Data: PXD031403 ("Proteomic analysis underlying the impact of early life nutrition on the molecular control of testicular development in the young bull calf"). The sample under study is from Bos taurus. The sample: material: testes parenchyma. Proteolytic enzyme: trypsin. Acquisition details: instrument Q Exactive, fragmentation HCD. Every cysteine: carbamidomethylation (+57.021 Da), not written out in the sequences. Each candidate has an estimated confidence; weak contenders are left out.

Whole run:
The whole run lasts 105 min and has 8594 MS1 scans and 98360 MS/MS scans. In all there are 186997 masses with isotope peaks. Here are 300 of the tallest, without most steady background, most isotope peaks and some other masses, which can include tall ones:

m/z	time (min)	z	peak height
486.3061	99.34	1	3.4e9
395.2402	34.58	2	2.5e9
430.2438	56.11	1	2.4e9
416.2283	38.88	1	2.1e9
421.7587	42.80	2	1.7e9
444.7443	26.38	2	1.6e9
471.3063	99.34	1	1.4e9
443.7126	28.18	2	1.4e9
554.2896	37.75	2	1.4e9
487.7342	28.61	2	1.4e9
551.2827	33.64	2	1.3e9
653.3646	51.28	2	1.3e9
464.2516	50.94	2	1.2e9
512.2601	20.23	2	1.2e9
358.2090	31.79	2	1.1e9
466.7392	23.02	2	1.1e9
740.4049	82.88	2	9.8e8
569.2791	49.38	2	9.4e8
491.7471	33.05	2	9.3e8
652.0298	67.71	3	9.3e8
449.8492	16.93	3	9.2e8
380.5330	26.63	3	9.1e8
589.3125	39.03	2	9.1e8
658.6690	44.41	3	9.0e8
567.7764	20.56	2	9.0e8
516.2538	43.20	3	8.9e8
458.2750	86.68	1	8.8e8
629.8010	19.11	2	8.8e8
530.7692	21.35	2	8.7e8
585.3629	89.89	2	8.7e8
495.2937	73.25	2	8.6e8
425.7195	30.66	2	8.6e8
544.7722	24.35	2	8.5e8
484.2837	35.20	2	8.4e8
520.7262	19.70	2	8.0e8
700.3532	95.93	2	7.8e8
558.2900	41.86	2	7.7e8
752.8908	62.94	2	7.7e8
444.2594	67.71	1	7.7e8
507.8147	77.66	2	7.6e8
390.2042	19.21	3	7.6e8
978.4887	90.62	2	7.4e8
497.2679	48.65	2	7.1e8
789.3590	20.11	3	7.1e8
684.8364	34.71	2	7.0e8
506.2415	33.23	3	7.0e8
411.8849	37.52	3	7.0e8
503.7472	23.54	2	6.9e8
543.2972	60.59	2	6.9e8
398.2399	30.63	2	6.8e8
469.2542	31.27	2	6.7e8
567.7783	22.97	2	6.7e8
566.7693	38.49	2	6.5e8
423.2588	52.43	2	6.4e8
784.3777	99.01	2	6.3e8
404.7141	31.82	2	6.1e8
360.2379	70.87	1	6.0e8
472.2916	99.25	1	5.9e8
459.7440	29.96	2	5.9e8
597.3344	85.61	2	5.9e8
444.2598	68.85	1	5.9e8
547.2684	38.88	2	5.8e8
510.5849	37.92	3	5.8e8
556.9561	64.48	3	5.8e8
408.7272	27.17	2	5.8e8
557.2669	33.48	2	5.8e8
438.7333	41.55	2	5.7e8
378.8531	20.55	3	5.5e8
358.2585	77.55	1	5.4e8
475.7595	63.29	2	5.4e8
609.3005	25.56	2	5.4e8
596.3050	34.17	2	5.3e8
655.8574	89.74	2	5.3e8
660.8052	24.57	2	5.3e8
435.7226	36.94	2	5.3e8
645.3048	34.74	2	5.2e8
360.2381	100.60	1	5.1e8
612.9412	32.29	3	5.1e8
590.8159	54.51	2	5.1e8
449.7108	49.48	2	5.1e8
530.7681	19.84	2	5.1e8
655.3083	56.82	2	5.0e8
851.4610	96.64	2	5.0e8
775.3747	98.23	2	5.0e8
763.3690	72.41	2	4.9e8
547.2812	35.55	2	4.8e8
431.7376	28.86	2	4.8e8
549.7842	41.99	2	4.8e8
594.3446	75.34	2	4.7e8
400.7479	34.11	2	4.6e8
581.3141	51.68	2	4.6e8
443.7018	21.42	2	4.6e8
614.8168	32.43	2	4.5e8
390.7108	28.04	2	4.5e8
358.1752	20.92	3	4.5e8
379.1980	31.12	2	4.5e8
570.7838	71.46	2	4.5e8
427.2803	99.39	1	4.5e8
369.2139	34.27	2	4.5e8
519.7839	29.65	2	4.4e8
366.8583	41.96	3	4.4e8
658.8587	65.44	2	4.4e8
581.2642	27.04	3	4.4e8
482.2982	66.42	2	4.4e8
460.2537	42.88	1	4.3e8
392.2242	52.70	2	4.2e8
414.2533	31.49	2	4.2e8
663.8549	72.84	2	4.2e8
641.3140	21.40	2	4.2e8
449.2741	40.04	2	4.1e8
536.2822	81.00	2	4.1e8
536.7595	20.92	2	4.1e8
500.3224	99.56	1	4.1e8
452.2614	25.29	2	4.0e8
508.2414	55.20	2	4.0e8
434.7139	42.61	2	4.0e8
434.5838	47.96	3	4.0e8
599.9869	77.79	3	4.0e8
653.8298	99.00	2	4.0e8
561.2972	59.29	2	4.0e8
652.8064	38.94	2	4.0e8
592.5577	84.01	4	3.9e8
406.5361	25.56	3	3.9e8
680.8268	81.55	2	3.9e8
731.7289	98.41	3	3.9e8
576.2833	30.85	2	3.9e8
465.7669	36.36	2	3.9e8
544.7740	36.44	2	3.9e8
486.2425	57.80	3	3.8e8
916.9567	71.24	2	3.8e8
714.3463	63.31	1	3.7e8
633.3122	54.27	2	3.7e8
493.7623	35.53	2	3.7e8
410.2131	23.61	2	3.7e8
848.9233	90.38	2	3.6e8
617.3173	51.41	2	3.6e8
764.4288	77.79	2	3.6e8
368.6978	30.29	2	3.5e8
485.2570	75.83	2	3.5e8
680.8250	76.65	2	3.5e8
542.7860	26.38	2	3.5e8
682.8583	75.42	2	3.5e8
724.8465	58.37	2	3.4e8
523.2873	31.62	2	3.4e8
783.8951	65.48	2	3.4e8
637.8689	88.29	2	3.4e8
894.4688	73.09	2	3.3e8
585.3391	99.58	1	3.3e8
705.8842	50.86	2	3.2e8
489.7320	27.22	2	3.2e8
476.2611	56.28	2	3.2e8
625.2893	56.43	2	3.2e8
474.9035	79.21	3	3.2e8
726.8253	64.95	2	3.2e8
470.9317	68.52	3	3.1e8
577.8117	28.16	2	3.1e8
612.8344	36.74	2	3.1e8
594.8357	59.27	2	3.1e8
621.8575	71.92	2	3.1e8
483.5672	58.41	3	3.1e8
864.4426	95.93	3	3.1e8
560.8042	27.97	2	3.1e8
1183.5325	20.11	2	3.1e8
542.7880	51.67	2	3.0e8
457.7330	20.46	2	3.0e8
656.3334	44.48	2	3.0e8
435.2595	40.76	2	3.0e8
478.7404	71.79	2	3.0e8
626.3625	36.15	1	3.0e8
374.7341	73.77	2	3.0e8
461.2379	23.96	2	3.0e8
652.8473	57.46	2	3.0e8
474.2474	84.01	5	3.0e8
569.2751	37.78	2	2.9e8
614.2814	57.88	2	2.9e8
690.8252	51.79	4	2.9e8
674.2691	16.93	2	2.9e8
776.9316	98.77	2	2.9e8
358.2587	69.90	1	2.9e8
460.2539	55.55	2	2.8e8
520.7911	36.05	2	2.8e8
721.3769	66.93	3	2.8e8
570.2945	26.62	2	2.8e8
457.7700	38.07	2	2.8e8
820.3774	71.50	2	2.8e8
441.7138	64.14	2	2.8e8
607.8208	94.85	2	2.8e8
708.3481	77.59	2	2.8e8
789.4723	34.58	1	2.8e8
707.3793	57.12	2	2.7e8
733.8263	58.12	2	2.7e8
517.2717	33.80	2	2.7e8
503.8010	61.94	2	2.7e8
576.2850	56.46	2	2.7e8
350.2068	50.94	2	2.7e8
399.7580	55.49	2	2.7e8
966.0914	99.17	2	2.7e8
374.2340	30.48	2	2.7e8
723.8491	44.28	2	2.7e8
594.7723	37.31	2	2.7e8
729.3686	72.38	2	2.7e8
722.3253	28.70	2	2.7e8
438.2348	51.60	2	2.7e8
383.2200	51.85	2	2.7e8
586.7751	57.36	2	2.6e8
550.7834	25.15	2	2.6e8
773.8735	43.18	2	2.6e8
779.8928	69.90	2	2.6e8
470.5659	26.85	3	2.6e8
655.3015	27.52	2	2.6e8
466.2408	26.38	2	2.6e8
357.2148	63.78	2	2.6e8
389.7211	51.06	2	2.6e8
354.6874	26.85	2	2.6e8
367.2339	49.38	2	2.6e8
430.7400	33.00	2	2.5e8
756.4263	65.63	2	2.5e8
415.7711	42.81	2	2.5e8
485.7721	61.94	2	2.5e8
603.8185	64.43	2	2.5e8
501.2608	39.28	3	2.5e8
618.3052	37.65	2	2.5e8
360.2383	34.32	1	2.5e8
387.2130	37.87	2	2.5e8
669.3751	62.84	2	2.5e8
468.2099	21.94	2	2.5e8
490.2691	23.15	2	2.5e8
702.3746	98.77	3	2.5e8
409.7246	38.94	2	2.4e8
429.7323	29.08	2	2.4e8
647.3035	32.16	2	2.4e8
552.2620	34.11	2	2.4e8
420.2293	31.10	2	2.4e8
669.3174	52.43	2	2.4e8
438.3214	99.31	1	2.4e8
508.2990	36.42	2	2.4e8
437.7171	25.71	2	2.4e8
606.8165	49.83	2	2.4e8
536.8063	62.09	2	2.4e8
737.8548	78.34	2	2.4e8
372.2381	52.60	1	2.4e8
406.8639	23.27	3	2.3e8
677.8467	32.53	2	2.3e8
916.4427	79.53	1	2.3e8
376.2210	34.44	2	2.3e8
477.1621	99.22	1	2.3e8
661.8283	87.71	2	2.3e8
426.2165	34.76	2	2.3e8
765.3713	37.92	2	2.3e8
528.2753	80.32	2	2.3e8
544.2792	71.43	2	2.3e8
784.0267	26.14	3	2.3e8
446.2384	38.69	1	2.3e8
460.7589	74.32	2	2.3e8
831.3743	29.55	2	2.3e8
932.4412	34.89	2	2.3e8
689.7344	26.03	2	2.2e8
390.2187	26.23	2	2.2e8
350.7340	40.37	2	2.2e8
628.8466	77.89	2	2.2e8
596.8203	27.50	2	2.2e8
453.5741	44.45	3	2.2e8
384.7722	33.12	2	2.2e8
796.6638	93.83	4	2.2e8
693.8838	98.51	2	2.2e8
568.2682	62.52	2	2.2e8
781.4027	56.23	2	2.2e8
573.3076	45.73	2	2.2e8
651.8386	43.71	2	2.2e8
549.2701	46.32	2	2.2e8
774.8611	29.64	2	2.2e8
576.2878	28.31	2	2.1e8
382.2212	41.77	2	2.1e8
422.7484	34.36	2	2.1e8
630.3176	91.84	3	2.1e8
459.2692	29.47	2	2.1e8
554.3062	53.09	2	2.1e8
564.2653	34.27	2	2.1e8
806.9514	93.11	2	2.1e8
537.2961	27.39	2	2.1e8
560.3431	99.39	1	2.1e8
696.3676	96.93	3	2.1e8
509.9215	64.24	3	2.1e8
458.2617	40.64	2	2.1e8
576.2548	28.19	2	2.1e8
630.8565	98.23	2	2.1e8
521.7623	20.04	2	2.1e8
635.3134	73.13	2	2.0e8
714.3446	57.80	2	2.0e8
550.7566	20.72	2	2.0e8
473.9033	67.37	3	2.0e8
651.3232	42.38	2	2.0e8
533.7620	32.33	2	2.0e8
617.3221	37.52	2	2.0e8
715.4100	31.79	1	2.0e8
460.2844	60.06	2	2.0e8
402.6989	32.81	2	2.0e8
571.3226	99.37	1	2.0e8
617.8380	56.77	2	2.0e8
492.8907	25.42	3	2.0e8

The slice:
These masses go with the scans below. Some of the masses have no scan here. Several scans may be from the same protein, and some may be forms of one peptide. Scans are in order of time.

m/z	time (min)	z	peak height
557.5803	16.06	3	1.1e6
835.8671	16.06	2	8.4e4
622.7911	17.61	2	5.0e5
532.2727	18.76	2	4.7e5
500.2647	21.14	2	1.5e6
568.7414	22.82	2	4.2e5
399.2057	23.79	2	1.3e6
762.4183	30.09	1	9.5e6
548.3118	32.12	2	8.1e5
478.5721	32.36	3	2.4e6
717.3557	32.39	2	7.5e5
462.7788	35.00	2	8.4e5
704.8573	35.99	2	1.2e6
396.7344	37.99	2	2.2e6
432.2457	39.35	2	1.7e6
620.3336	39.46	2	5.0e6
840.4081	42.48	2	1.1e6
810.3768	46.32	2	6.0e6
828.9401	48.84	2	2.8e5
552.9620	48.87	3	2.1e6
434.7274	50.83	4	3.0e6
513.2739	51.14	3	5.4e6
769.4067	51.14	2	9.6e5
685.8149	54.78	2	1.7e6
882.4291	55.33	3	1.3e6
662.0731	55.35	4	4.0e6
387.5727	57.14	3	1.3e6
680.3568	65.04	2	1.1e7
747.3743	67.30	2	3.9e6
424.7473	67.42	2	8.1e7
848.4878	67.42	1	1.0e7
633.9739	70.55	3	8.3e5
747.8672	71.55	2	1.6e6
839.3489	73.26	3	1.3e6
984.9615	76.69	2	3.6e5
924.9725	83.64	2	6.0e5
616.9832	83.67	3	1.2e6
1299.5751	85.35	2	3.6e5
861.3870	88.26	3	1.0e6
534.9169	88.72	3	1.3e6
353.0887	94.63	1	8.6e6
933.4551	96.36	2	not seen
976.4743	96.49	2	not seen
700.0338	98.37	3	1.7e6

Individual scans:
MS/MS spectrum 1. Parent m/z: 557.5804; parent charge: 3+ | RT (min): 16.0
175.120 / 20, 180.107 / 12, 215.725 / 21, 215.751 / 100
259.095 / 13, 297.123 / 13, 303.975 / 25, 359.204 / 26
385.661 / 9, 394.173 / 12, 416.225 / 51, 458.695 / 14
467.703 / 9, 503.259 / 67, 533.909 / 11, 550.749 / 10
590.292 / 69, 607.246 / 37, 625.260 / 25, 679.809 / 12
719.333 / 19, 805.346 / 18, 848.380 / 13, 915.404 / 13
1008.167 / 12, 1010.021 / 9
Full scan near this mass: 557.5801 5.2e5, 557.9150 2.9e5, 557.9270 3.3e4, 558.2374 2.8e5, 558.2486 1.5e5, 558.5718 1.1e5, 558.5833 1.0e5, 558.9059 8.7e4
Explained peaks: {"175.12": "y1 +R", "359.20": "y3 +PS", "180.11": "y3++", "416.23": "y4 +G", "503.26": "y5 +S", "590.29": "y6 +S", "719.33": "y7 +E", "848.38": "y8 +E", "625.26": "b5", "607.25": "b5-H2O", "805.35": "b7-H2O", "467.70": "b8-H2O++", "259.10": "internal-EE"}
Top hit: ETQHEPTEESSGPSR (confidence 0.99)
Source protein: Transforming acidic coiled-coil containing protein 2 (TACC2, A0A3Q1N9Q2)

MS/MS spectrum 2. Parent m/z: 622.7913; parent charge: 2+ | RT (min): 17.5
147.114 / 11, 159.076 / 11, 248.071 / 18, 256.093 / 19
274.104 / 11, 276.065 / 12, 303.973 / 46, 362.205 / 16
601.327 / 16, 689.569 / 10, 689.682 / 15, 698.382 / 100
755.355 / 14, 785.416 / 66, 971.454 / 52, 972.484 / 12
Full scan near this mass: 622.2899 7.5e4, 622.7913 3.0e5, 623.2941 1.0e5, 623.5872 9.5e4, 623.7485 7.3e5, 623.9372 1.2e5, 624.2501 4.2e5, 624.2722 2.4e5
Explained peaks: {"147.11": "y1 +K", "362.21": "y4 +ASG", "601.33": "y7 +PAA", "698.38": "y8 +P", "785.42": "y9 +S", "274.10": "b3 +GSE", "256.09": "b3-H2O", "159.08": "internal-AS"}
Top hit: GSEGESPPAAASGK (confidence 0.90)
Source protein: Rab11 family-interacting protein 1 (RAB11FIP1, E1BKQ2)

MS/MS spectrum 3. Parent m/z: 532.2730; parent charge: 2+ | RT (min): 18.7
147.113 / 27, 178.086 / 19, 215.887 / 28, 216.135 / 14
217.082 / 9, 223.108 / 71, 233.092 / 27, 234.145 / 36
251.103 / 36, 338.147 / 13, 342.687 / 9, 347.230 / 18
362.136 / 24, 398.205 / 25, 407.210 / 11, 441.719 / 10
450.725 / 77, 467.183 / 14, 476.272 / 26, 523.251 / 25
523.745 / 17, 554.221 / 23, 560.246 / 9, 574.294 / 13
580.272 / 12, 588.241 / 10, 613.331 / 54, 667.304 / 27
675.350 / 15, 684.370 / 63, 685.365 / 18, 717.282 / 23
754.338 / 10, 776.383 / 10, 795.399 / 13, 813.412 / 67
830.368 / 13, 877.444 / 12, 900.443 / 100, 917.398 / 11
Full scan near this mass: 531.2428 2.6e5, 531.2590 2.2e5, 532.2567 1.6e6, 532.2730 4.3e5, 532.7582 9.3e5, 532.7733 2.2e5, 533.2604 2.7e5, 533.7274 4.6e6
Explained peaks: {"574.29": "y6", "675.35": "y7 +T", "776.38": "y8 +T", "877.44": "y9 +T"}
Top hit: VSTTTGDGVAR (confidence 0.90)
Source protein: DENN domain containing 1A (DENND1A, A0AAA9TEE5)

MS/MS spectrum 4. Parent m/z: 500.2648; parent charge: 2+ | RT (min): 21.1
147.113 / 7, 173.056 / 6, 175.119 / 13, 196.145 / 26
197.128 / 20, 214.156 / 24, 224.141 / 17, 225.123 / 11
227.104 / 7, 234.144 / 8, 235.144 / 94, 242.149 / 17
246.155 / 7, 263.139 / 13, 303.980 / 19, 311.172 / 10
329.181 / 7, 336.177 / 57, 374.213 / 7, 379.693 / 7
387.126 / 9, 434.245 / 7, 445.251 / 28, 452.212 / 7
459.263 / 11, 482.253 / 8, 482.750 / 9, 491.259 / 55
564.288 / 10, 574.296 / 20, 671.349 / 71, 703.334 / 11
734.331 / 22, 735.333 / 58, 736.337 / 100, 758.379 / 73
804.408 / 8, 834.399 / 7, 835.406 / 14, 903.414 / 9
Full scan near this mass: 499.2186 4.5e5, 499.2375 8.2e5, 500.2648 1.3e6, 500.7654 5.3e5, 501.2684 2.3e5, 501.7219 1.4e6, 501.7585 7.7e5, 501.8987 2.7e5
Explained peaks: {"175.12": "y1 +R", "246.16": "y2 +A", "374.21": "y3 +Q", "445.25": "y4 +A", "574.30": "y5 +E", "671.35": "y6 +P", "336.18": "y6++", "758.38": "y7 +S", "379.69": "y7++", "242.15": "b2 +QL", "329.18": "b3 +S", "224.14": "b2-H2O", "225.12": "b2-NH3", "311.17": "b3-H2O", "214.16": "a2", "491.26": "p-H2O++", "227.10": "internal-PE"}
Top hit: QLSPEAQAR (confidence 0.99)
Source protein: PHD finger protein 14 (PHF14, A0AAA9THR9)

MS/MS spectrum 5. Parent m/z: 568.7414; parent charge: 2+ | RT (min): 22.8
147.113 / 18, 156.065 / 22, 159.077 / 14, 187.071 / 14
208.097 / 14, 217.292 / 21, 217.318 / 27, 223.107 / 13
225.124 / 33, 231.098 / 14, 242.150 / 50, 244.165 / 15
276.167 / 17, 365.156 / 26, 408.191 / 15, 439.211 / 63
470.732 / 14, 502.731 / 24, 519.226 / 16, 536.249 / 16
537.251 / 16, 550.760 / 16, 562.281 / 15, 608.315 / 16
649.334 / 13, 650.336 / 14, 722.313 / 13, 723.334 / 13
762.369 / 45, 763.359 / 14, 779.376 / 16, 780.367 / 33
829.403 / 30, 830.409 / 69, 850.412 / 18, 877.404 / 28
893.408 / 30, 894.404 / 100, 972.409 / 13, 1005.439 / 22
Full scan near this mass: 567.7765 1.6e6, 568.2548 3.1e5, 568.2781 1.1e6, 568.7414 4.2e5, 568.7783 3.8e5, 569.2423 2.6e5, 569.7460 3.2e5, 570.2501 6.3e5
Explained peaks: {"147.11": "y1 +K", "244.17": "y2 +P", "762.37": "y6", "877.40": "y7 +D"}
Top hit: DGSDPYEEPK (confidence 0.90)
Source protein: Ethanolamine-phosphate cytidylyltransferase (PCYT2, Q5EA75)

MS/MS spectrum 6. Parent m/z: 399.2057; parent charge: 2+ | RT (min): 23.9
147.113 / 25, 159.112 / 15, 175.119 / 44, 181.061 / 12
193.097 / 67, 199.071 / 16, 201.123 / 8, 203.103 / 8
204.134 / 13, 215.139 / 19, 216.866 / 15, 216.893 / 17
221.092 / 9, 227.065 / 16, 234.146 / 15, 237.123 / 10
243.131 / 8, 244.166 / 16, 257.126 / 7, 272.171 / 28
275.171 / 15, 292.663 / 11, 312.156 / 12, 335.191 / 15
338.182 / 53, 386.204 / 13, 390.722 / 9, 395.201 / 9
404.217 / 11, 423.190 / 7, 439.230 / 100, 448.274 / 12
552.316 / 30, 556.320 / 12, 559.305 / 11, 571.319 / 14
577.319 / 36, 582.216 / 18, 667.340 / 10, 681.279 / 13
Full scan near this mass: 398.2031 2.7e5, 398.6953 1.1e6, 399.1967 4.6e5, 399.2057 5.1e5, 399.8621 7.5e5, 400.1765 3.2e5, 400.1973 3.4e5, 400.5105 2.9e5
Explained peaks: {"147.11": "y1 +K", "234.15": "y2 +S", "335.19": "y3 +T", "448.27": "y4 +I", "577.32": "y5 +E", "221.09": "b2 +GY", "559.31": "y5-H2O", "193.10": "a2"}
Top hit: GYEITSK (confidence 0.99)
Source protein: Collagen alpha-1(XXI) chain (COL21A1, E1BHG5)

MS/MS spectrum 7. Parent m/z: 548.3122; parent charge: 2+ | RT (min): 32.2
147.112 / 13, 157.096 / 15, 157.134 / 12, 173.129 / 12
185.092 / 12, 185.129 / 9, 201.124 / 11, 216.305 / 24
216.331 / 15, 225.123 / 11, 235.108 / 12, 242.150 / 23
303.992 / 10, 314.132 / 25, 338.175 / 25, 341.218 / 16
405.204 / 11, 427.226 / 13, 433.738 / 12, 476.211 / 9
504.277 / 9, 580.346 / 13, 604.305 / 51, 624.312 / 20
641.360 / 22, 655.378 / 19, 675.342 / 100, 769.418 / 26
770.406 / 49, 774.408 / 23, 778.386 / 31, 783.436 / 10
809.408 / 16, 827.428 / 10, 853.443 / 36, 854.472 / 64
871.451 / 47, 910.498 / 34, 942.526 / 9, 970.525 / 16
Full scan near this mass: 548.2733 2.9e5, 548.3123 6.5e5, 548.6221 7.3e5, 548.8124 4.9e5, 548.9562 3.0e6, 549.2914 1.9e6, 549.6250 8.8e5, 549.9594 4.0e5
Explained peaks: {"147.11": "y1 +K", "655.38": "y7", "783.44": "y8 +Q", "854.47": "y9 +A", "242.15": "b2 +LQ", "580.35": "y6-H2O", "225.12": "b2-NH3"}
Top hit: LQAQGGPSPLK (confidence 0.90)
Source protein: Adhesion G-protein coupled receptor G1 (ADGRG1, A0AAA9T2G8)

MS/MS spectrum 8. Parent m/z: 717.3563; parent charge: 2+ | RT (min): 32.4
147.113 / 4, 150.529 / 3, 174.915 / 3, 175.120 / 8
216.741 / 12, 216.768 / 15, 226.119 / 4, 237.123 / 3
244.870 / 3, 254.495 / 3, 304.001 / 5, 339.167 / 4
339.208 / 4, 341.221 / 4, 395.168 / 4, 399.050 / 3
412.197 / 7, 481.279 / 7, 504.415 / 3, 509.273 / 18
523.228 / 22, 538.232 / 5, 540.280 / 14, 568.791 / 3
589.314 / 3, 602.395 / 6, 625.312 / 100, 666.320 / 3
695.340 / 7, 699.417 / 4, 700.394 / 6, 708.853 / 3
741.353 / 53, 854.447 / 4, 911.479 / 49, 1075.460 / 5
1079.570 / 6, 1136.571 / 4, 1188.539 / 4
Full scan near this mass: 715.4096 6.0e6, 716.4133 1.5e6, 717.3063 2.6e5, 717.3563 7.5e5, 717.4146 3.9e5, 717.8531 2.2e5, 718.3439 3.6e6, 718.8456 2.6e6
Explained peaks: {"147.11": "y1 +K", "589.31": "y5", "911.48": "y9", "395.17": "b4", "523.23": "b5 +Q", "1075.46": "b11", "538.23": "b11++", "1188.54": "b12 +L", "708.85": "p-NH3++", "226.12": "internal-GPA"}
Top hit: AGEHQPGPADDLVK (confidence 0.90)
Source protein: Rab11 family-interacting protein 1 (RAB11FIP1, E1BKQ2)

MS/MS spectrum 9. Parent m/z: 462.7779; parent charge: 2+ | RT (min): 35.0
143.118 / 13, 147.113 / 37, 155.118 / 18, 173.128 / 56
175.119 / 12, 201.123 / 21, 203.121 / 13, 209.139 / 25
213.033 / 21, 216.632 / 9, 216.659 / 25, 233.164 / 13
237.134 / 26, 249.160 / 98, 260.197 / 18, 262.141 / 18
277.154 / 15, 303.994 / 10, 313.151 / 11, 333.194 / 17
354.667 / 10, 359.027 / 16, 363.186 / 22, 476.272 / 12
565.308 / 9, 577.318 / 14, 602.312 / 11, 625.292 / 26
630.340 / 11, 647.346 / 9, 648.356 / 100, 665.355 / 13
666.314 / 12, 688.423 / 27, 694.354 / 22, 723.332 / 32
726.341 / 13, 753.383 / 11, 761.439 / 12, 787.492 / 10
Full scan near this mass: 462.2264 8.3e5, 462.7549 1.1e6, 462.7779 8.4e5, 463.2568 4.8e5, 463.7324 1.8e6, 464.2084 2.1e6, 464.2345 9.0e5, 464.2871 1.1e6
Explained peaks: {"147.11": "y1 +K", "260.20": "y2 +I", "476.27": "y4 +SE", "688.42": "y6 +VL", "787.49": "y7 +V", "237.13": "b2 +HV", "665.36": "b6", "647.35": "b6-H2O", "209.14": "a2"}
Top hit: HVVLSEIK (confidence 0.99)
Source protein: Transcription factor 25 (TCF25, F1MYH7)
Another precursor seems to contribute: YIATITDK, charge 2, m/z 462.75; its peaks: y2 262.14, b2 277.15, y3 363.19, y5 577.32, y6 648.36, y7 761.44

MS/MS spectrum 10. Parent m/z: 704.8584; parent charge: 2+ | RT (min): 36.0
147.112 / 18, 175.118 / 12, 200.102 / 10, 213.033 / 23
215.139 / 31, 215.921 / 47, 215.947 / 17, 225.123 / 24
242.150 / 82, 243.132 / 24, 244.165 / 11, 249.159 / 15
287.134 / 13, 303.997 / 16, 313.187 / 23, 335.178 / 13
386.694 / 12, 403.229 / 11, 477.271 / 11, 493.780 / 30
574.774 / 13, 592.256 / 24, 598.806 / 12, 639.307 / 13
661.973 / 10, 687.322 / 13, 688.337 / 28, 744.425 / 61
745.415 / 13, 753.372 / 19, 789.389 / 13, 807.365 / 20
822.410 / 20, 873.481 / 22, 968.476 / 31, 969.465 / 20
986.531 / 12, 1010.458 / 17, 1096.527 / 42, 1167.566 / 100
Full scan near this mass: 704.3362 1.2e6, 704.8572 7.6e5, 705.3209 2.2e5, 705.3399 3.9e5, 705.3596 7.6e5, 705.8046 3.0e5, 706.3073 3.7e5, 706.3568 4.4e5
Explained peaks: {"147.11": "y1 +K", "477.27": "y5", "753.37": "y7 +FE", "968.48": "y9 +SQ", "1096.53": "y11 +GA", "1167.57": "y12 +A", "242.15": "b2 +LQ", "313.19": "b3 +A", "225.12": "b2-NH3", "639.31": "b7-NH3", "200.10": "internal-AGA", "287.13": "internal-ASQ"}
Top hit: LQAGASQFETSAAK (confidence 0.90)
Source protein: Vesicle-associated membrane protein 3 (VAMP3, Q2KJD2) (or a close relative)

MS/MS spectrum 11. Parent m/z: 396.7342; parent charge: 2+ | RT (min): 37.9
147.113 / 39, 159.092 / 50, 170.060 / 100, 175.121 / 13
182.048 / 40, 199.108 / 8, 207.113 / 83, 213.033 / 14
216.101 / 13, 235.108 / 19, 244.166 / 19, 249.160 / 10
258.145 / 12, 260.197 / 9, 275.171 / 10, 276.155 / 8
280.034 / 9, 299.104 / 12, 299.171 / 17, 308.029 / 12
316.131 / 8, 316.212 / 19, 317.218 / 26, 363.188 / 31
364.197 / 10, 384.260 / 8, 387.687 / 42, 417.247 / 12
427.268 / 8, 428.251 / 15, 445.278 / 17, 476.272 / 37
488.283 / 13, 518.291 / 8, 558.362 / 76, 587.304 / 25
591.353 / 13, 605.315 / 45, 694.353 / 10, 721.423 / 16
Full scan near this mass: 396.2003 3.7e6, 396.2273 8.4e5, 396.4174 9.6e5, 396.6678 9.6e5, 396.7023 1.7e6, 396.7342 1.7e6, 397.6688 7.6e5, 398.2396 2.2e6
Explained peaks: {"147.11": "y1 +K", "260.20": "y2 +L", "317.22": "y3 +G", "445.28": "y4 +Q", "558.36": "y5 +I", "721.42": "y6 +Y", "235.11": "b2 +AY", "427.27": "y4-H2O", "428.25": "y4-NH3", "207.11": "a2", "299.17": "internal-IQG"}
Top hit: AYIQGLK (confidence 0.95)
Source protein: All-trans-retinol 13,14-reductase (RETSAT, E1BDK9)

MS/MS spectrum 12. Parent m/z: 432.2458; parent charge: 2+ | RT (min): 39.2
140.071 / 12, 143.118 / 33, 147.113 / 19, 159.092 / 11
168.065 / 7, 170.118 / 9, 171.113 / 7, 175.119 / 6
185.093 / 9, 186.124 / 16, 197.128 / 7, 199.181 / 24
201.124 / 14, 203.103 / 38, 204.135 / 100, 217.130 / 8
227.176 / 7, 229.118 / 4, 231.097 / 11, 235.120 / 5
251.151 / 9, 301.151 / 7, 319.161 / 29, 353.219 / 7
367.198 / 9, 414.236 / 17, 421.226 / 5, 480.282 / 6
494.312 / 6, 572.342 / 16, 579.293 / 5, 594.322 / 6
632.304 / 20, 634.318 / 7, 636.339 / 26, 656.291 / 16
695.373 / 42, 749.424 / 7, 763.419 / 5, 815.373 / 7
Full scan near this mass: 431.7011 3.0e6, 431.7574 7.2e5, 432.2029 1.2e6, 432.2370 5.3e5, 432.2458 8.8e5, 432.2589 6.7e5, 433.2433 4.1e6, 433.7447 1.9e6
Explained peaks: none made
Top hit: unidentified

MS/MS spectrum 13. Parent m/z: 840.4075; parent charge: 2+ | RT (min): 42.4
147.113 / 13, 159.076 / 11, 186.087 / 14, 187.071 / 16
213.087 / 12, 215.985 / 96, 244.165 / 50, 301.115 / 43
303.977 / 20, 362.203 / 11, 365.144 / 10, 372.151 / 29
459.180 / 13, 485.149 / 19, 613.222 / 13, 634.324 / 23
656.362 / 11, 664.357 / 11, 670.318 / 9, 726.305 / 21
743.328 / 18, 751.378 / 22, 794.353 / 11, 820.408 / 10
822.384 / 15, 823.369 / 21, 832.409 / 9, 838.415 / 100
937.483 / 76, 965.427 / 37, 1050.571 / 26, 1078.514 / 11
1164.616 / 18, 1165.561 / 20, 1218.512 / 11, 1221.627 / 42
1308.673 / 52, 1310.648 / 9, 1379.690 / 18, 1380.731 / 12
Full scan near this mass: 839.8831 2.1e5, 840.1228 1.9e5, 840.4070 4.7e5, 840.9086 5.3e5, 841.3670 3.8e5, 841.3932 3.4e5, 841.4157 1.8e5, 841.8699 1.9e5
Explained peaks: {"147.11": "y1 +K", "664.36": "y6", "751.38": "y7 +S", "838.42": "y8 +S", "937.48": "y9 +V", "1050.57": "y10 +L", "1164.62": "y11 +N", "1221.63": "y12 +G", "1308.67": "y13 +S", "1379.69": "y14 +A", "187.07": "b2 +DA", "301.12": "b3 +N", "372.15": "b4 +A", "459.18": "b5 +S", "743.33": "b8 +GNL", "820.41": "y8-H2O", "613.22": "b7-NH3", "726.31": "b8-NH3", "159.08": "a2", "186.09": "internal-AN"}
Top hit: DANASGNLVSSSSTLEK (confidence 0.99)
Source protein: Pro-apoptotic WT1 regulator (PAWR, A0AAA9SBK0)

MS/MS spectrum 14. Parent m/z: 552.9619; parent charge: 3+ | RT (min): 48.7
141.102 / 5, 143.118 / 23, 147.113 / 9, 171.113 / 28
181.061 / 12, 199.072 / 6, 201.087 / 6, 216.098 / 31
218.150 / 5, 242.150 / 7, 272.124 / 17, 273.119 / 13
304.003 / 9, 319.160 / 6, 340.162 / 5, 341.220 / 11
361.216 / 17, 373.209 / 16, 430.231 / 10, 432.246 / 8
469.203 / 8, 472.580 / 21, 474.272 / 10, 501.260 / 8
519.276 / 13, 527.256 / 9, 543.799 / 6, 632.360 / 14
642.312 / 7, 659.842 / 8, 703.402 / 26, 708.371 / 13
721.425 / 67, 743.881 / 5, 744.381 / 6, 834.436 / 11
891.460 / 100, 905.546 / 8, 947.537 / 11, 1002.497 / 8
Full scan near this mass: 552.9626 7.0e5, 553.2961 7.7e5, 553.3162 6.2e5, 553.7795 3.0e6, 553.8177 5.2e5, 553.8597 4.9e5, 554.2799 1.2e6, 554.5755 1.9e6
Explained peaks: {"147.11": "y1 +K", "373.21": "y3 +PE", "947.54": "y8", "474.27": "y8++", "659.84": "y11++ +NQE", "708.37": "y12++ +P", "472.58": "y12+++", "743.88": "y13++ +A", "171.11": "b2 +GL", "242.15": "b3 +A", "143.12": "a2", "340.16": "internal-PNQ", "341.22": "internal-LQV", "469.20": "internal-PNQE", "744.38": "y13++ 13C"}
Top hit: GLAPNQEPHLQVPEK (confidence 0.90)
Source protein: Transforming acidic coiled-coil containing protein 2 (TACC2, A0A3Q1N9Q2)
Another precursor seems to contribute: SQGMALSLGDK, charge 2, m/z 553.78; its peaks: b2 216.10, b3 273.12, y3 319.16, y4 432.25, y5 519.28, y6 632.36, y7 703.40, y8 834.44, y9 891.46

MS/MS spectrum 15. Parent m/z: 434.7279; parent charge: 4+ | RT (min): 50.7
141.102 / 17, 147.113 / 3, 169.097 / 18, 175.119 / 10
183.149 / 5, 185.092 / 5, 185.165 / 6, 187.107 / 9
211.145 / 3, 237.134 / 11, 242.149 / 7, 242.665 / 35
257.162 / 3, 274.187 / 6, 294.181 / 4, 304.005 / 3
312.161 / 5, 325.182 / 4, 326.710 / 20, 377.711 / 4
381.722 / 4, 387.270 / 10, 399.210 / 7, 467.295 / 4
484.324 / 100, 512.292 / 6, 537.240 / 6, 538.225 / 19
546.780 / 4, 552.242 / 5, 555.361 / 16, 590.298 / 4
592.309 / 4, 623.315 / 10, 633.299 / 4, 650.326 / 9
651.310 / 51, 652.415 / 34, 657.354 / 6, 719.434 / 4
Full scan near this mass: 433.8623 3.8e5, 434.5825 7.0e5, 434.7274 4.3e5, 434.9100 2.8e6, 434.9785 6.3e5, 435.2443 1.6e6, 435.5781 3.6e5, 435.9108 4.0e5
Explained peaks: {"175.12": "y1 +R", "399.21": "y3 +HS", "512.29": "y4 +I", "325.18": "y5++ +H", "381.72": "y6++ +L", "546.78": "y9++ +SQD", "590.30": "y10++ +S", "242.15": "b2 +LQ"}
Top hit: LQPAFSSQDLHIHSR (confidence 0.90)
Source protein: Adhesion G-protein coupled receptor G1 (ADGRG1, A0AAA9T2G8)
Another precursor seems to contribute: VHNEGLPAPIVR, charge 3, m/z 434.58; its peaks: b2 237.13, y2 274.19, y3 387.27, y4 484.32, b5 537.24, y5 555.36, b6 650.33, y6 652.42

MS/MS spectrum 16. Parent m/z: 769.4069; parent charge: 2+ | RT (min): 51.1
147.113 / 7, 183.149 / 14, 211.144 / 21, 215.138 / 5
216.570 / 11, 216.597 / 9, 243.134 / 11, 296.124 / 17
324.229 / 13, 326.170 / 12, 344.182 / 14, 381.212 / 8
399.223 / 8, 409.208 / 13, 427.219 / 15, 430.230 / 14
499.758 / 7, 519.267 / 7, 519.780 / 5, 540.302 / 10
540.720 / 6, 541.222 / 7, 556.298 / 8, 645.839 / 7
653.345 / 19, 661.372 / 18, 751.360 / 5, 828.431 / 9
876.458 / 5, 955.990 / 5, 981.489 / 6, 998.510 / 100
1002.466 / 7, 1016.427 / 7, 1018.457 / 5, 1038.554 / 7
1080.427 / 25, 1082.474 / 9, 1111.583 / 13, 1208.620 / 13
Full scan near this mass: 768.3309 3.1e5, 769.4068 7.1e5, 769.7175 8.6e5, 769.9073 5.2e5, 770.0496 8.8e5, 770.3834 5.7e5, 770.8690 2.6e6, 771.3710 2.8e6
Explained peaks: {"147.11": "y1 +K", "998.51": "y9", "499.76": "y9++", "1111.58": "y10 +L", "556.30": "y10++", "661.37": "y12++ +PL", "427.22": "b4", "540.30": "b5 +L", "981.49": "y9-NH3", "296.12": "b3-H2O", "409.21": "b4-H2O", "399.22": "a4", "183.15": "internal-PL-CO", "211.14": "internal-PL", "324.23": "internal-PLL", "519.27": "internal-PANHV"}
Top hit: ESPLLPANHVTMTK (confidence 0.90)
Source protein: Isoleucine--tRNA ligase, mitochondrial (IARS2, G3MWG4)

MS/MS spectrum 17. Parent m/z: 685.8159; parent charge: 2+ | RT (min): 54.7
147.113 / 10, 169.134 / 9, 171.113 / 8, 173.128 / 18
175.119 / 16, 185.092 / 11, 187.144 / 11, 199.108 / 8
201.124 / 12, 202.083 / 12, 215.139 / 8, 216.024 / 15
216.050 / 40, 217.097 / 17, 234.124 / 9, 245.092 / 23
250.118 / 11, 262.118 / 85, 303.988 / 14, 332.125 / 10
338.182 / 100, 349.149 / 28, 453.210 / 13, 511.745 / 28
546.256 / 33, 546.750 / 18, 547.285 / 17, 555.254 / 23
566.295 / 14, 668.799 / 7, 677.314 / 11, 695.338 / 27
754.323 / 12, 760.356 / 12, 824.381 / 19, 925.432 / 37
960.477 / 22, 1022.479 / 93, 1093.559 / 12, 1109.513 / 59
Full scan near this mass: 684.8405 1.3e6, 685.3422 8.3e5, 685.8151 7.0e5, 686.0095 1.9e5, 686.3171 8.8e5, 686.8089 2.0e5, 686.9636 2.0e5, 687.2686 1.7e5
Explained peaks: {"175.12": "y1 +R", "338.18": "y2 +Y", "453.21": "y3 +D", "566.30": "y4 +L", "695.34": "y5 +E", "824.38": "y6 +E", "925.43": "y7 +T", "1022.48": "y8 +P", "511.75": "y8++", "1109.51": "y9 +S", "555.25": "y9++", "262.12": "b2 +FN", "349.15": "b3 +S", "546.26": "y9-H2O++", "546.75": "y9-NH3++", "245.09": "b2-NH3", "332.13": "b3-NH3", "234.12": "a2", "171.11": "internal-PT-CO", "185.09": "internal-SP", "199.11": "internal-PT", "202.08": "internal-NS"}
Top hit: FNSPTEELDYR (confidence 0.99)
Source protein: Transforming acidic coiled-coil containing protein 2 (TACC2, A0A3Q1N9Q2)

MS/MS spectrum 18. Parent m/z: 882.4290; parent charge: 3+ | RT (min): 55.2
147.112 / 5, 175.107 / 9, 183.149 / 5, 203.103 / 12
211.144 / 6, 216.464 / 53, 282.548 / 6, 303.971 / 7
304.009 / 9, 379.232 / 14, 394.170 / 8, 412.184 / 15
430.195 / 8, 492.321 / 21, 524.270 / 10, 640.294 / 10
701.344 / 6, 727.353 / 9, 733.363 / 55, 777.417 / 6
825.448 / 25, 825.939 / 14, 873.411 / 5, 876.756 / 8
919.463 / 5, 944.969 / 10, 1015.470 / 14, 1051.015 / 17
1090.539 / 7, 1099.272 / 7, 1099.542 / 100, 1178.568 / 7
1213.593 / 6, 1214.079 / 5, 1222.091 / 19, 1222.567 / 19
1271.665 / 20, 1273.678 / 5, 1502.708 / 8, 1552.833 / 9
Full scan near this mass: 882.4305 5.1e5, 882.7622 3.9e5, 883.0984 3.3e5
Explained peaks: {"147.11": "y1 +K", "701.34": "y11++", "1502.71": "y12 +T", "944.97": "y16++", "1051.02": "y18++ +PD", "1099.54": "y19++ +P", "1178.57": "y21++ +GT", "1222.09": "y22++ +S", "203.10": "b2 +TT", "1090.54": "y19-H2O++", "1213.59": "y22-NH3++", "430.20": "b5-H2O", "175.11": "a2", "876.76": "p-NH3+++"}
Top hit: TTSGTPPDSSLVTYELHSRPEQDK (confidence 0.90)
Source protein: Dynactin subunit 2 (DCTN2, Q3ZCF0)

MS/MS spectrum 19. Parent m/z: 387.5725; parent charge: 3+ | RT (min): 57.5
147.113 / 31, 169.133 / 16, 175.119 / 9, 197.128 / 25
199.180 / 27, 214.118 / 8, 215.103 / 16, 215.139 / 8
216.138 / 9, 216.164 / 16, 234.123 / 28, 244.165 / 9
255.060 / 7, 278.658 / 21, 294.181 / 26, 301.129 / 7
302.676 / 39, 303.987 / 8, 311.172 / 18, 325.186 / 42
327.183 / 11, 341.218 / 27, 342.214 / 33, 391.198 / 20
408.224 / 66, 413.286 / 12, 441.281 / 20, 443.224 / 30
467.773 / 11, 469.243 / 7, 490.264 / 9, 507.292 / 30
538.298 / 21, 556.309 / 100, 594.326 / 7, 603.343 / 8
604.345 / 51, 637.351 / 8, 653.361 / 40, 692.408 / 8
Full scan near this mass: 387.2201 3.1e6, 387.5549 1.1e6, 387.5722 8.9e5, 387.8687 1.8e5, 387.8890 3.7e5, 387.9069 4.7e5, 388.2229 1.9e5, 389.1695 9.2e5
Explained peaks: {"147.11": "y1 +K", "244.17": "y2 +P", "341.22": "y3 +P", "692.41": "y6 +THL", "467.77": "y8++ +LE", "199.18": "a2"}
Top hit: LLLETHLPPK (confidence 0.90)
Source protein: Nucleolar protein 56 (NOP56, Q3SZ63)

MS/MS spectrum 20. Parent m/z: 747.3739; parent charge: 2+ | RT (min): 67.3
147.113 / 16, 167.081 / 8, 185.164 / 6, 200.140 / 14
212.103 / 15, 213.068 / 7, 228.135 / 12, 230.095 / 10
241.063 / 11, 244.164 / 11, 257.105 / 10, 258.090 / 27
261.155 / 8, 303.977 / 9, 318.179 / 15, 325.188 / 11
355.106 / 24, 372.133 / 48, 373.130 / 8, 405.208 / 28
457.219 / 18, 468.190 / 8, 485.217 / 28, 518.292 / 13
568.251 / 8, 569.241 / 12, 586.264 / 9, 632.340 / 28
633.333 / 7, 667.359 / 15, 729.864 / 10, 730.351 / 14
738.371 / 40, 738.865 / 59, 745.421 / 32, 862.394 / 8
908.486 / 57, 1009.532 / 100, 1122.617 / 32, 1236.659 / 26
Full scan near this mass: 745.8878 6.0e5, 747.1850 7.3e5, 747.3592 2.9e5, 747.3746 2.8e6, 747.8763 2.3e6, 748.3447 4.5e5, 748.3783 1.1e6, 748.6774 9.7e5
Explained peaks: {"147.11": "y1 +K", "261.16": "y2 +N", "318.18": "y3 +G", "405.21": "y4 +S", "518.29": "y5 +L", "632.34": "y6 +N", "745.42": "y7 +L", "908.49": "y8 +Y", "1009.53": "y9 +T", "1122.62": "y10 +L", "1236.66": "y11 +N", "667.36": "y12++ +P", "258.09": "b2 +CP", "372.13": "b3 +N", "485.22": "b4 +L", "586.26": "b5 +T", "355.11": "b3-NH3", "468.19": "b4-NH3", "568.25": "b5-H2O", "569.24": "b5-NH3", "230.10": "a2", "457.22": "a4", "738.37": "p-H2O++", "738.87": "p-NH3++", "200.14": "internal-NL-CO", "212.10": "internal-PN", "228.14": "internal-NL", "325.19": "internal-PNL"}
Top hit: CPNLTYLNLSGNK (confidence 0.99)
Source protein: Acidic leucine-rich nuclear phosphoprotein 32 family member (ANP32E, Q0VCH0)

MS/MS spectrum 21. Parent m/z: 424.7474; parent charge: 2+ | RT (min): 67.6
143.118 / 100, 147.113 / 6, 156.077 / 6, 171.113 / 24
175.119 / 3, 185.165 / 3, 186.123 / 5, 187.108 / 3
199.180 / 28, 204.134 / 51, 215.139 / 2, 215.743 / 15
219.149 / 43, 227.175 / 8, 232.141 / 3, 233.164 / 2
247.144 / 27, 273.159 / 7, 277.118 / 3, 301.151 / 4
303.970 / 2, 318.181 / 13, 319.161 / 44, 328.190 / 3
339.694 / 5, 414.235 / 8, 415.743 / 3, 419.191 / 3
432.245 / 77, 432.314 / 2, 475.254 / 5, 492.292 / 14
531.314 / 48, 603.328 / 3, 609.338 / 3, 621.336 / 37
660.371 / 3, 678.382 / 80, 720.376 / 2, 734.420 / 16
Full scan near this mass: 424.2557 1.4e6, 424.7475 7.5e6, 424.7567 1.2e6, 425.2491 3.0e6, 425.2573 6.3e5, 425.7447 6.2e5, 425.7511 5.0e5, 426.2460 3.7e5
Explained peaks: {"147.11": "y1 +K", "204.13": "y2 +G", "319.16": "y3 +D", "432.25": "y4 +I", "531.31": "y5 +V", "678.38": "y6 +F", "339.69": "y6++", "171.11": "b2 +GL", "318.18": "b3 +F", "186.12": "y2-H2O", "187.11": "y2-NH3", "301.15": "y3-H2O", "414.24": "y4-H2O", "660.37": "y6-H2O", "143.12": "a2", "415.74": "p-H2O++", "219.15": "internal-FV-CO", "247.14": "internal-FV", "475.25": "internal-FVID"}
Top hit: GLFVIDGK (confidence 0.99)
Source protein: Peroxiredoxin-2 (PRDX2, Q9BGI3)

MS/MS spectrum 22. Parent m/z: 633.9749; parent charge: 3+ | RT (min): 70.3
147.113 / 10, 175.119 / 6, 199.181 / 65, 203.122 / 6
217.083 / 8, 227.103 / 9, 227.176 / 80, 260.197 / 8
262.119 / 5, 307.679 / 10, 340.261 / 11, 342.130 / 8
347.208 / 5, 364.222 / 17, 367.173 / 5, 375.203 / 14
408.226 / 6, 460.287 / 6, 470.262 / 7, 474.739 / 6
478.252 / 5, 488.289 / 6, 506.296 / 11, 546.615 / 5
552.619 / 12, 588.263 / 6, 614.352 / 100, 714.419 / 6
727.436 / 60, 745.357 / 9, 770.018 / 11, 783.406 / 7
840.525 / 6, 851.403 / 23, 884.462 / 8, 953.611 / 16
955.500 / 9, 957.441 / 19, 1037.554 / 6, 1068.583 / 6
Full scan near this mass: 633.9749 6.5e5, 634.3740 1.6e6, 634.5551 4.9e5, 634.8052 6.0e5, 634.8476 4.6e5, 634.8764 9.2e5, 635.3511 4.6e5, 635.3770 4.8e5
Explained peaks: {"175.12": "y1 +R", "783.41": "y7", "884.46": "y8 +T", "955.50": "y9 +A", "478.25": "y9++", "1068.58": "y10 +I", "552.62": "y15+++", "342.13": "b3 +DEP", "217.08": "a2"}
Top hit: DEPEDFVIATGEVHSVR (confidence 0.90)
Source protein: GDP-mannose 4,6 dehydratase (GMDS, A0AAA9TUZ6)

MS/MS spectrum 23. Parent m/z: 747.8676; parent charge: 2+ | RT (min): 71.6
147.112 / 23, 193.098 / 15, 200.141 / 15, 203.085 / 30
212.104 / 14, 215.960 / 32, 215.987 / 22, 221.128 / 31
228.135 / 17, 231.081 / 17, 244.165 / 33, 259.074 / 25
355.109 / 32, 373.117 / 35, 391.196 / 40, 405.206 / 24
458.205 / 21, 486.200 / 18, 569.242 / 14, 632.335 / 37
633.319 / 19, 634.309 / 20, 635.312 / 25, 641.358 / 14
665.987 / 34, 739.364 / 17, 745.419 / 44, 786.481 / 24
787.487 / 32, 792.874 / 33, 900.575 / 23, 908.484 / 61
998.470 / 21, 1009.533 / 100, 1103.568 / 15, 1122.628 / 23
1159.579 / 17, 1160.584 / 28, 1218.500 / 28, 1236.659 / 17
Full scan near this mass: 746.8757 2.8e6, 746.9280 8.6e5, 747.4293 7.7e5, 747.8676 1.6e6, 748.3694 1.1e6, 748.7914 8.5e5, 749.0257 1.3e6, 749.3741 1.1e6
Explained peaks: none made
Top hit: unassigned

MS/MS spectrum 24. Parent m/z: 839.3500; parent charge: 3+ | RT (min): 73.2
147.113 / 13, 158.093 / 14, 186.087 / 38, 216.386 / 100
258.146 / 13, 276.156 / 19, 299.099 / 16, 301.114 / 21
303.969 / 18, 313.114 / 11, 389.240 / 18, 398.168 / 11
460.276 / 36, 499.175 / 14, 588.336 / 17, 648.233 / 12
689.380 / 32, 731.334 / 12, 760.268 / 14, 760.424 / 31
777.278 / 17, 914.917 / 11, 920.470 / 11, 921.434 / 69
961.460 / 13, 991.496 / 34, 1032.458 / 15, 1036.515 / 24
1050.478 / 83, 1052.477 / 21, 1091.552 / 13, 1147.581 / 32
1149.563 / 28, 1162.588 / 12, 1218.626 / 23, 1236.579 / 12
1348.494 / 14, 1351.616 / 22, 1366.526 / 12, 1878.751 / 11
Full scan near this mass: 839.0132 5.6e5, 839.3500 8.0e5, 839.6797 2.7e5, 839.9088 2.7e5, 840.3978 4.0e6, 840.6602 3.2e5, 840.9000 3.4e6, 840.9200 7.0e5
Explained peaks: none made
Top hit: unassigned

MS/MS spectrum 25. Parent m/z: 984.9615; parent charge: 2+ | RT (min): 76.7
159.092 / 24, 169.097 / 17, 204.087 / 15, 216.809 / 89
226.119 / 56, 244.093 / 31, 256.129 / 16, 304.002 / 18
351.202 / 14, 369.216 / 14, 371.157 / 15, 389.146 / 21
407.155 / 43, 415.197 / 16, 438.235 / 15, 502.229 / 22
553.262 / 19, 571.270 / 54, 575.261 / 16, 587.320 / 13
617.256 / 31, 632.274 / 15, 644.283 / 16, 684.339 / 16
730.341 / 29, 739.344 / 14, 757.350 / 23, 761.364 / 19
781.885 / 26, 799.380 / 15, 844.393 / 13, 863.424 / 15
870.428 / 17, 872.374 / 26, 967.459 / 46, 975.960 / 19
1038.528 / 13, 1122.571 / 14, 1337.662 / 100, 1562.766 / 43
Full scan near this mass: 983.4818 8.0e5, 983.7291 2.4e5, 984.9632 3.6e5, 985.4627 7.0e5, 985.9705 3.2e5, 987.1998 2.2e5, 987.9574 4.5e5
Explained peaks: {"1038.53": "y9", "1337.66": "y12 +PSD", "1562.77": "y14 +PQ", "781.89": "y14++", "863.42": "y15++ +Y", "244.09": "b2 +QD", "407.16": "b3 +Y", "632.27": "b5 +PQ", "389.15": "b3-H2O", "975.96": "p-H2O++"}
Top hit: QDYPQPSDLSTFVNETK (confidence 0.90)
Source protein: Transforming acidic coiled-coil containing protein 2 (TACC2, A0A3Q1N9Q2)

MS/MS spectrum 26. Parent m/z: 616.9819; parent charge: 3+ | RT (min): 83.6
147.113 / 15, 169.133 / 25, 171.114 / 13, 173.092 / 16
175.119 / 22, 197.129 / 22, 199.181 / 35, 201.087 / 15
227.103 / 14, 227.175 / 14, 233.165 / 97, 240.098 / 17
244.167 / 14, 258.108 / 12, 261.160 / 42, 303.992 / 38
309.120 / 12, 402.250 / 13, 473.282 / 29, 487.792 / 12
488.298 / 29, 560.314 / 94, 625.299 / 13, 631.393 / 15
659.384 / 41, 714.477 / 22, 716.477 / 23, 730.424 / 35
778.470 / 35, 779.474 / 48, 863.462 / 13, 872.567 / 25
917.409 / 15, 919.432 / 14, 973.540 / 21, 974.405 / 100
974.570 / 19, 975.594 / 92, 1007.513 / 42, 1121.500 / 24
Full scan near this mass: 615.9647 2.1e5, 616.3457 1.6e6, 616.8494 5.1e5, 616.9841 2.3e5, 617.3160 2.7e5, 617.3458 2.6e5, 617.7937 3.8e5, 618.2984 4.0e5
Explained peaks: {"175.12": "y1 +R", "402.25": "y3 +VQ", "473.28": "y4 +A", "560.31": "y5 +S", "659.38": "y6 +V", "730.42": "y7 +A", "261.16": "b2 +IF", "919.43": "b8", "233.17": "a2"}
Top hit: IFSEVVEDAEAVSAVQR (confidence 0.99)
Source protein: L-serine deaminase (SDSL, A5PKH5)

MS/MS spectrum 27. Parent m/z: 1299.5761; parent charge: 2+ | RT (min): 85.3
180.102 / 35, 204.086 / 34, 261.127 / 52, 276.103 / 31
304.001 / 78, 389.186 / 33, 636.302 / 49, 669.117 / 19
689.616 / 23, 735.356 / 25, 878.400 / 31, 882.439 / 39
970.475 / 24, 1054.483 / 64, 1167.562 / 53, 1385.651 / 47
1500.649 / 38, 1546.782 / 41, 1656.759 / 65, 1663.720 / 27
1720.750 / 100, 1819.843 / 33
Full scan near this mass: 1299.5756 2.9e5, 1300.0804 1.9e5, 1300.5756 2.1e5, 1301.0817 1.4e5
Explained peaks: {"1385.65": "y12", "1500.65": "y13 +D", "1663.72": "y14 +Y", "1720.75": "y15 +G", "1819.84": "y16 +V", "261.13": "b2 +IM(+15.99)", "389.19": "b3 +Q", "878.40": "b8"}
Top hit: IM(+15.99)QSSSEVGYDAMLGDFVNM(+31.99)VEK (confidence 0.20); IM(+15.99)QSSSEVGYDAM(+31.99)LGDFVNMVEK (confidence 0.15); another sequence or form (confidence 0.65)
Same sequence; the site is what is uncertain.
Source protein: 60 kDa heat shock protein, mitochondrial (HSPD1, P31081), if the peptide is right

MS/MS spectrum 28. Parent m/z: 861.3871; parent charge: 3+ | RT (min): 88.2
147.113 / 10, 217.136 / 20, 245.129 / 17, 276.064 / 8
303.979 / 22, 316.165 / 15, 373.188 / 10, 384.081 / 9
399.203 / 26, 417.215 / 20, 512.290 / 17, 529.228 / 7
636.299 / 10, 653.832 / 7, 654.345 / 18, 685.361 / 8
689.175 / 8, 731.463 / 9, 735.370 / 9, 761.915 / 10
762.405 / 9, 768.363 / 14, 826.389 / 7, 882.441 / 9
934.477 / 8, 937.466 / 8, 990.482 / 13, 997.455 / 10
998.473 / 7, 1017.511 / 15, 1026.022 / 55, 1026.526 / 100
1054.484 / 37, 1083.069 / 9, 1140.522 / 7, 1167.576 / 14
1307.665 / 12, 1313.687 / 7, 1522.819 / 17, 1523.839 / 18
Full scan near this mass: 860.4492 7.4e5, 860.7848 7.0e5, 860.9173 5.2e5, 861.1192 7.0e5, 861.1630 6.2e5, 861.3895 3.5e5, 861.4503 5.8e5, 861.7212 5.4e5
Explained peaks: {"147.11": "y1 +K", "636.30": "y5", "735.37": "y6 +V", "882.44": "y7 +F", "997.46": "y8 +D", "1054.48": "y9 +G", "1167.58": "y10 +L", "245.13": "b2 +IM", "373.19": "b3 +Q", "990.48": "y9-CH4SO", "217.14": "a2"}
Top hit: IMQSSSEVGYDAM(+15.99)LGDFVNM(+15.99)VEK (confidence 0.90)
Source protein: 60 kDa heat shock protein, mitochondrial (HSPD1, P31081)

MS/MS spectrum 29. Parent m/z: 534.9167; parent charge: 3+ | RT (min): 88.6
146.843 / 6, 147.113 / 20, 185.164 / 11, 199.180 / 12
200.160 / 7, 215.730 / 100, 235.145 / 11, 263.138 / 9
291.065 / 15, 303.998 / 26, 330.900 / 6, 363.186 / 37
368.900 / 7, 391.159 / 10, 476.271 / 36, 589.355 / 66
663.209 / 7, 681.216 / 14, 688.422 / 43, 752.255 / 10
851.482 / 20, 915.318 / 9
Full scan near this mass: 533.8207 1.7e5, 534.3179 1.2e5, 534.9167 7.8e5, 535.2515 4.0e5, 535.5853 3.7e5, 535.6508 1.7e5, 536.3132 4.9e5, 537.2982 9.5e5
Explained peaks: {"147.11": "y1 +K", "363.19": "y3 +SE", "476.27": "y4 +L", "589.36": "y5 +L", "688.42": "y6 +V", "851.48": "y7 +Y", "681.22": "b5", "752.26": "b6 +A", "915.32": "b7 +Y", "663.21": "b5-H2O", "235.15": "internal-YV-CO", "263.14": "internal-YV"}
Top hit: CEFQ(+0.98)DAYVLLSEK (confidence 0.65); another sequence or form (confidence 0.35)
Source protein: 60 kDa heat shock protein, mitochondrial (HSPD1, P31081), if the peptide is right

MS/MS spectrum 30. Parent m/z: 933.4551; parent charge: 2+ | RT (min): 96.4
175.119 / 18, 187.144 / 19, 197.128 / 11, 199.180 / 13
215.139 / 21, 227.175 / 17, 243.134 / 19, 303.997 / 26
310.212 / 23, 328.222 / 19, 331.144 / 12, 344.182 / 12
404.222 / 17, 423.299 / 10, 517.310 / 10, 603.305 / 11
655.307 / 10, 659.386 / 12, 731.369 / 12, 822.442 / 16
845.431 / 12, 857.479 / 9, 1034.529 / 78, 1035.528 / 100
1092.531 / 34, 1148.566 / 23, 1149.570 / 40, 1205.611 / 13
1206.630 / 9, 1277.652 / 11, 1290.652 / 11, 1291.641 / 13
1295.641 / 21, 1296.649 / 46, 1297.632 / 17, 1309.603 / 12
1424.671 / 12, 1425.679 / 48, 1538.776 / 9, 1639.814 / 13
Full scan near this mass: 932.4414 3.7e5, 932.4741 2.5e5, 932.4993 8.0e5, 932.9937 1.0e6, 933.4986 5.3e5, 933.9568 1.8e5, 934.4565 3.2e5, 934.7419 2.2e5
Explained peaks: {"175.12": "y1 +R", "1035.53": "y9", "1092.53": "y10 +G", "1205.61": "y11 +L", "603.31": "y11++", "243.13": "b2 +EL", "845.43": "y7-H2O", "215.14": "a2", "344.18": "a3"}
Top hit: ELESMALGTASEVMEIR (confidence 0.90)
Source protein: Transforming acidic coiled-coil containing protein 2 (TACC2, A0A3Q1N9Q2)

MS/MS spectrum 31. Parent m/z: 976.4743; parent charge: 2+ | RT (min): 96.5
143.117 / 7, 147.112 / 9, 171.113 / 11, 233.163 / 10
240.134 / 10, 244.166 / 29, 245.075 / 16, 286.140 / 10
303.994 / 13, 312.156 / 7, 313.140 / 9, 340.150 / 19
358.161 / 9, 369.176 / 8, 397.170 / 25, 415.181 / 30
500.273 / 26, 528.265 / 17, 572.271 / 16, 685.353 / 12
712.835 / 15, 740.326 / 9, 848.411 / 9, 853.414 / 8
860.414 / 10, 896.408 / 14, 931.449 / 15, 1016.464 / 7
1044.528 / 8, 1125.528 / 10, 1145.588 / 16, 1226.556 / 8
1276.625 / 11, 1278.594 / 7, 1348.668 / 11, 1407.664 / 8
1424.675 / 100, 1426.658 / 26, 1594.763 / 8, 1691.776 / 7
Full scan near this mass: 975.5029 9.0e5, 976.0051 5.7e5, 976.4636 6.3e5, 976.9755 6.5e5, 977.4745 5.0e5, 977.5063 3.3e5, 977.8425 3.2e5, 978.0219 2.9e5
Explained peaks: {"147.11": "y1 +K", "572.27": "y4 +YFD", "685.35": "y5 +I", "848.41": "y6 +Y", "1125.53": "y8 +NY", "1226.56": "y9 +T", "1424.68": "y11 +PT", "712.84": "y11++", "1594.76": "y13 +GL", "245.08": "b2 +ED", "358.16": "b3 +L", "415.18": "b4 +G", "528.27": "b5 +L", "1407.66": "y11-NH3", "340.15": "b3-H2O", "397.17": "b4-H2O", "500.27": "a5", "143.12": "internal-LG-CO", "171.11": "internal-LG", "286.14": "internal-DLG", "740.33": "internal-PTTNYY"}
Top hit: EDLGLPTTNYYIYFDK (confidence 0.99)
Source protein: All-trans-retinol 13,14-reductase (RETSAT, E1BDK9)

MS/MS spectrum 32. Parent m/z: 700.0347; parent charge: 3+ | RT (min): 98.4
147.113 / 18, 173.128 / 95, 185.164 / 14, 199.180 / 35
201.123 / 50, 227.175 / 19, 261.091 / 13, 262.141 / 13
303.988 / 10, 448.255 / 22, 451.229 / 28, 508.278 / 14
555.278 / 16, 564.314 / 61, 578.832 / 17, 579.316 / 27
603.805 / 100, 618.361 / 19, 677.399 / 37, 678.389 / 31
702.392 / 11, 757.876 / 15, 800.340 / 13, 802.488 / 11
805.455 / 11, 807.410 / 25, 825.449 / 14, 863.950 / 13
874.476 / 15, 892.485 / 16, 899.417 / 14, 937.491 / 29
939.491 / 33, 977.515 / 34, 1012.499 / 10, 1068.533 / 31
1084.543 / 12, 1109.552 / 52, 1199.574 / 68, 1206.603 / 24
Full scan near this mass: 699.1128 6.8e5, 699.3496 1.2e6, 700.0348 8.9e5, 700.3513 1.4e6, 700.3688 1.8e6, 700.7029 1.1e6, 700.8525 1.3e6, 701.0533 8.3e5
Explained peaks: {"147.11": "y1 +K", "899.42": "y7", "1012.50": "y8 +I", "1109.55": "y9 +P", "555.28": "y9++", "1206.60": "y10 +P", "603.81": "y10++", "451.23": "b4", "564.31": "b5 +I", "677.40": "b6 +I", "805.46": "b7 +Q", "892.49": "b8 +S", "874.48": "b8-H2O"}
Top hit: IHEAIIQSPPIDDFDIFK (confidence 0.99)
Source protein: Damage-control phosphatase ARMT1 (ARMT1, A3KMX8)
Another precursor seems to contribute: TVMENFVAFVDK, charge 2, m/z 700.35; its peaks: b2 201.12, y2 262.14, y4 508.28, y5 579.32, y7 825.45, y8 939.49, y9 1068.53, y10 1199.57

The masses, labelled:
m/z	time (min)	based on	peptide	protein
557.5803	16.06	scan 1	ETQHEPTEESSGPSR	TACC2
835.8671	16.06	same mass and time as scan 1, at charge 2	ETQHEPTEESSGPSR	TACC2
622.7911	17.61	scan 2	GSEGESPPAAASGK	RAB11FIP1
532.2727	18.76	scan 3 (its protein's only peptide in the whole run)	VSTTTGDGVAR	DENND1A (rests on one peptide)
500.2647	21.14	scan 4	QLSPEAQAR	PHF14
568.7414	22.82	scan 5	DGSDPYEEPK	PCYT2
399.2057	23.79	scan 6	GYEITSK	COL21A1
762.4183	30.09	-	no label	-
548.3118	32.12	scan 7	LQAQGGPSPLK	ADGRG1
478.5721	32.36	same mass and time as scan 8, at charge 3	AGEHQPGPADDLVK	RAB11FIP1
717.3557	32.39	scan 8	AGEHQPGPADDLVK	RAB11FIP1
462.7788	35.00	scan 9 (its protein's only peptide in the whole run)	HVVLSEIK	TCF25 (rests on one peptide)
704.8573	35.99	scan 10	LQAGASQFETSAAK	VAMP3 (or a close relative)
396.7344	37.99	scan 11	AYIQGLK	RETSAT
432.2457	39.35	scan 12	no label	-
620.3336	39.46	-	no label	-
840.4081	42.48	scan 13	DANASGNLVSSSSTLEK	PAWR
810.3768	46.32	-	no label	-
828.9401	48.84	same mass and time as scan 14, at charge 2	GLAPNQEPHLQVPEK	TACC2
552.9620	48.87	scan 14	GLAPNQEPHLQVPEK	TACC2
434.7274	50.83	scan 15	LQPAFSSQDLHIHSR	ADGRG1
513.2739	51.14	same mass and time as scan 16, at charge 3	ESPLLPANHVTMTK	IARS2
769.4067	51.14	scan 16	ESPLLPANHVTMTK	IARS2
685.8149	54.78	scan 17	FNSPTEELDYR	TACC2
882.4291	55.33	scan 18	TTSGTPPDSSLVTYELHSRPEQDK	DCTN2
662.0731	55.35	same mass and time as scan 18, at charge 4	TTSGTPPDSSLVTYELHSRPEQDK	DCTN2
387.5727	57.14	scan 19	LLLETHLPPK	NOP56
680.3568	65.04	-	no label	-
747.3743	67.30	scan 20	CPNLTYLNLSGNK	ANP32E
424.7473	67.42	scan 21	GLFVIDGK	PRDX2
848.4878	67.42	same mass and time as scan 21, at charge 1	GLFVIDGK	PRDX2
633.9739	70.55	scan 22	DEPEDFVIATGEVHSVR	GMDS
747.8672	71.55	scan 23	no label	-
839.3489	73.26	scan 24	no label	-
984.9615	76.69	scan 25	QDYPQPSDLSTFVNETK	TACC2
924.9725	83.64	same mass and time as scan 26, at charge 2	IFSEVVEDAEAVSAVQR	SDSL
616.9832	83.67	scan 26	IFSEVVEDAEAVSAVQR	SDSL
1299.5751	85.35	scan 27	IM(+15.99)QSSSEVGYDAMLGDFVNM(+31.99)VEK (only a guess)	HSPD1, if the peptide is right
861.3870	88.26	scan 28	IMQSSSEVGYDAM(+15.99)LGDFVNM(+15.99)VEK	HSPD1
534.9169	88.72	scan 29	CEFQ(+0.98)DAYVLLSEK (uncertain)	HSPD1, if the peptide is right
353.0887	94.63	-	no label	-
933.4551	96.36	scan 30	ELESMALGTASEVMEIR	TACC2
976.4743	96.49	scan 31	EDLGLPTTNYYIYFDK	RETSAT
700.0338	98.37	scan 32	IHEAIIQSPPIDDFDIFK	ARMT1

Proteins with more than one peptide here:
- Scans 1, 14, 17, 25 and 30: 5 peptides of Transforming acidic coiled-coil containing protein 2 (TACC2, A0A3Q1N9Q2). These scans cover residues 2090-2104, 2431-2458, 2536-2550 and 2555-2571 of its 2809 residues.
- Scans 2 and 8: 2 peptides of Rab11 family-interacting protein 1 (RAB11FIP1, E1BKQ2). These scans cover residues 443-456 and 467-480 of its 1220 residues.
- Scans 7 and 15: 2 peptides of Adhesion G-protein coupled receptor G1 (ADGRG1, A0AAA9T2G8). These scans cover residues 416-430 and 833-843 of its 863 residues.
- Scans 11 and 31: 2 peptides of All-trans-retinol 13,14-reductase (RETSAT, E1BDK9). These scans cover residues 174-180 and 398-413 of its 609 residues.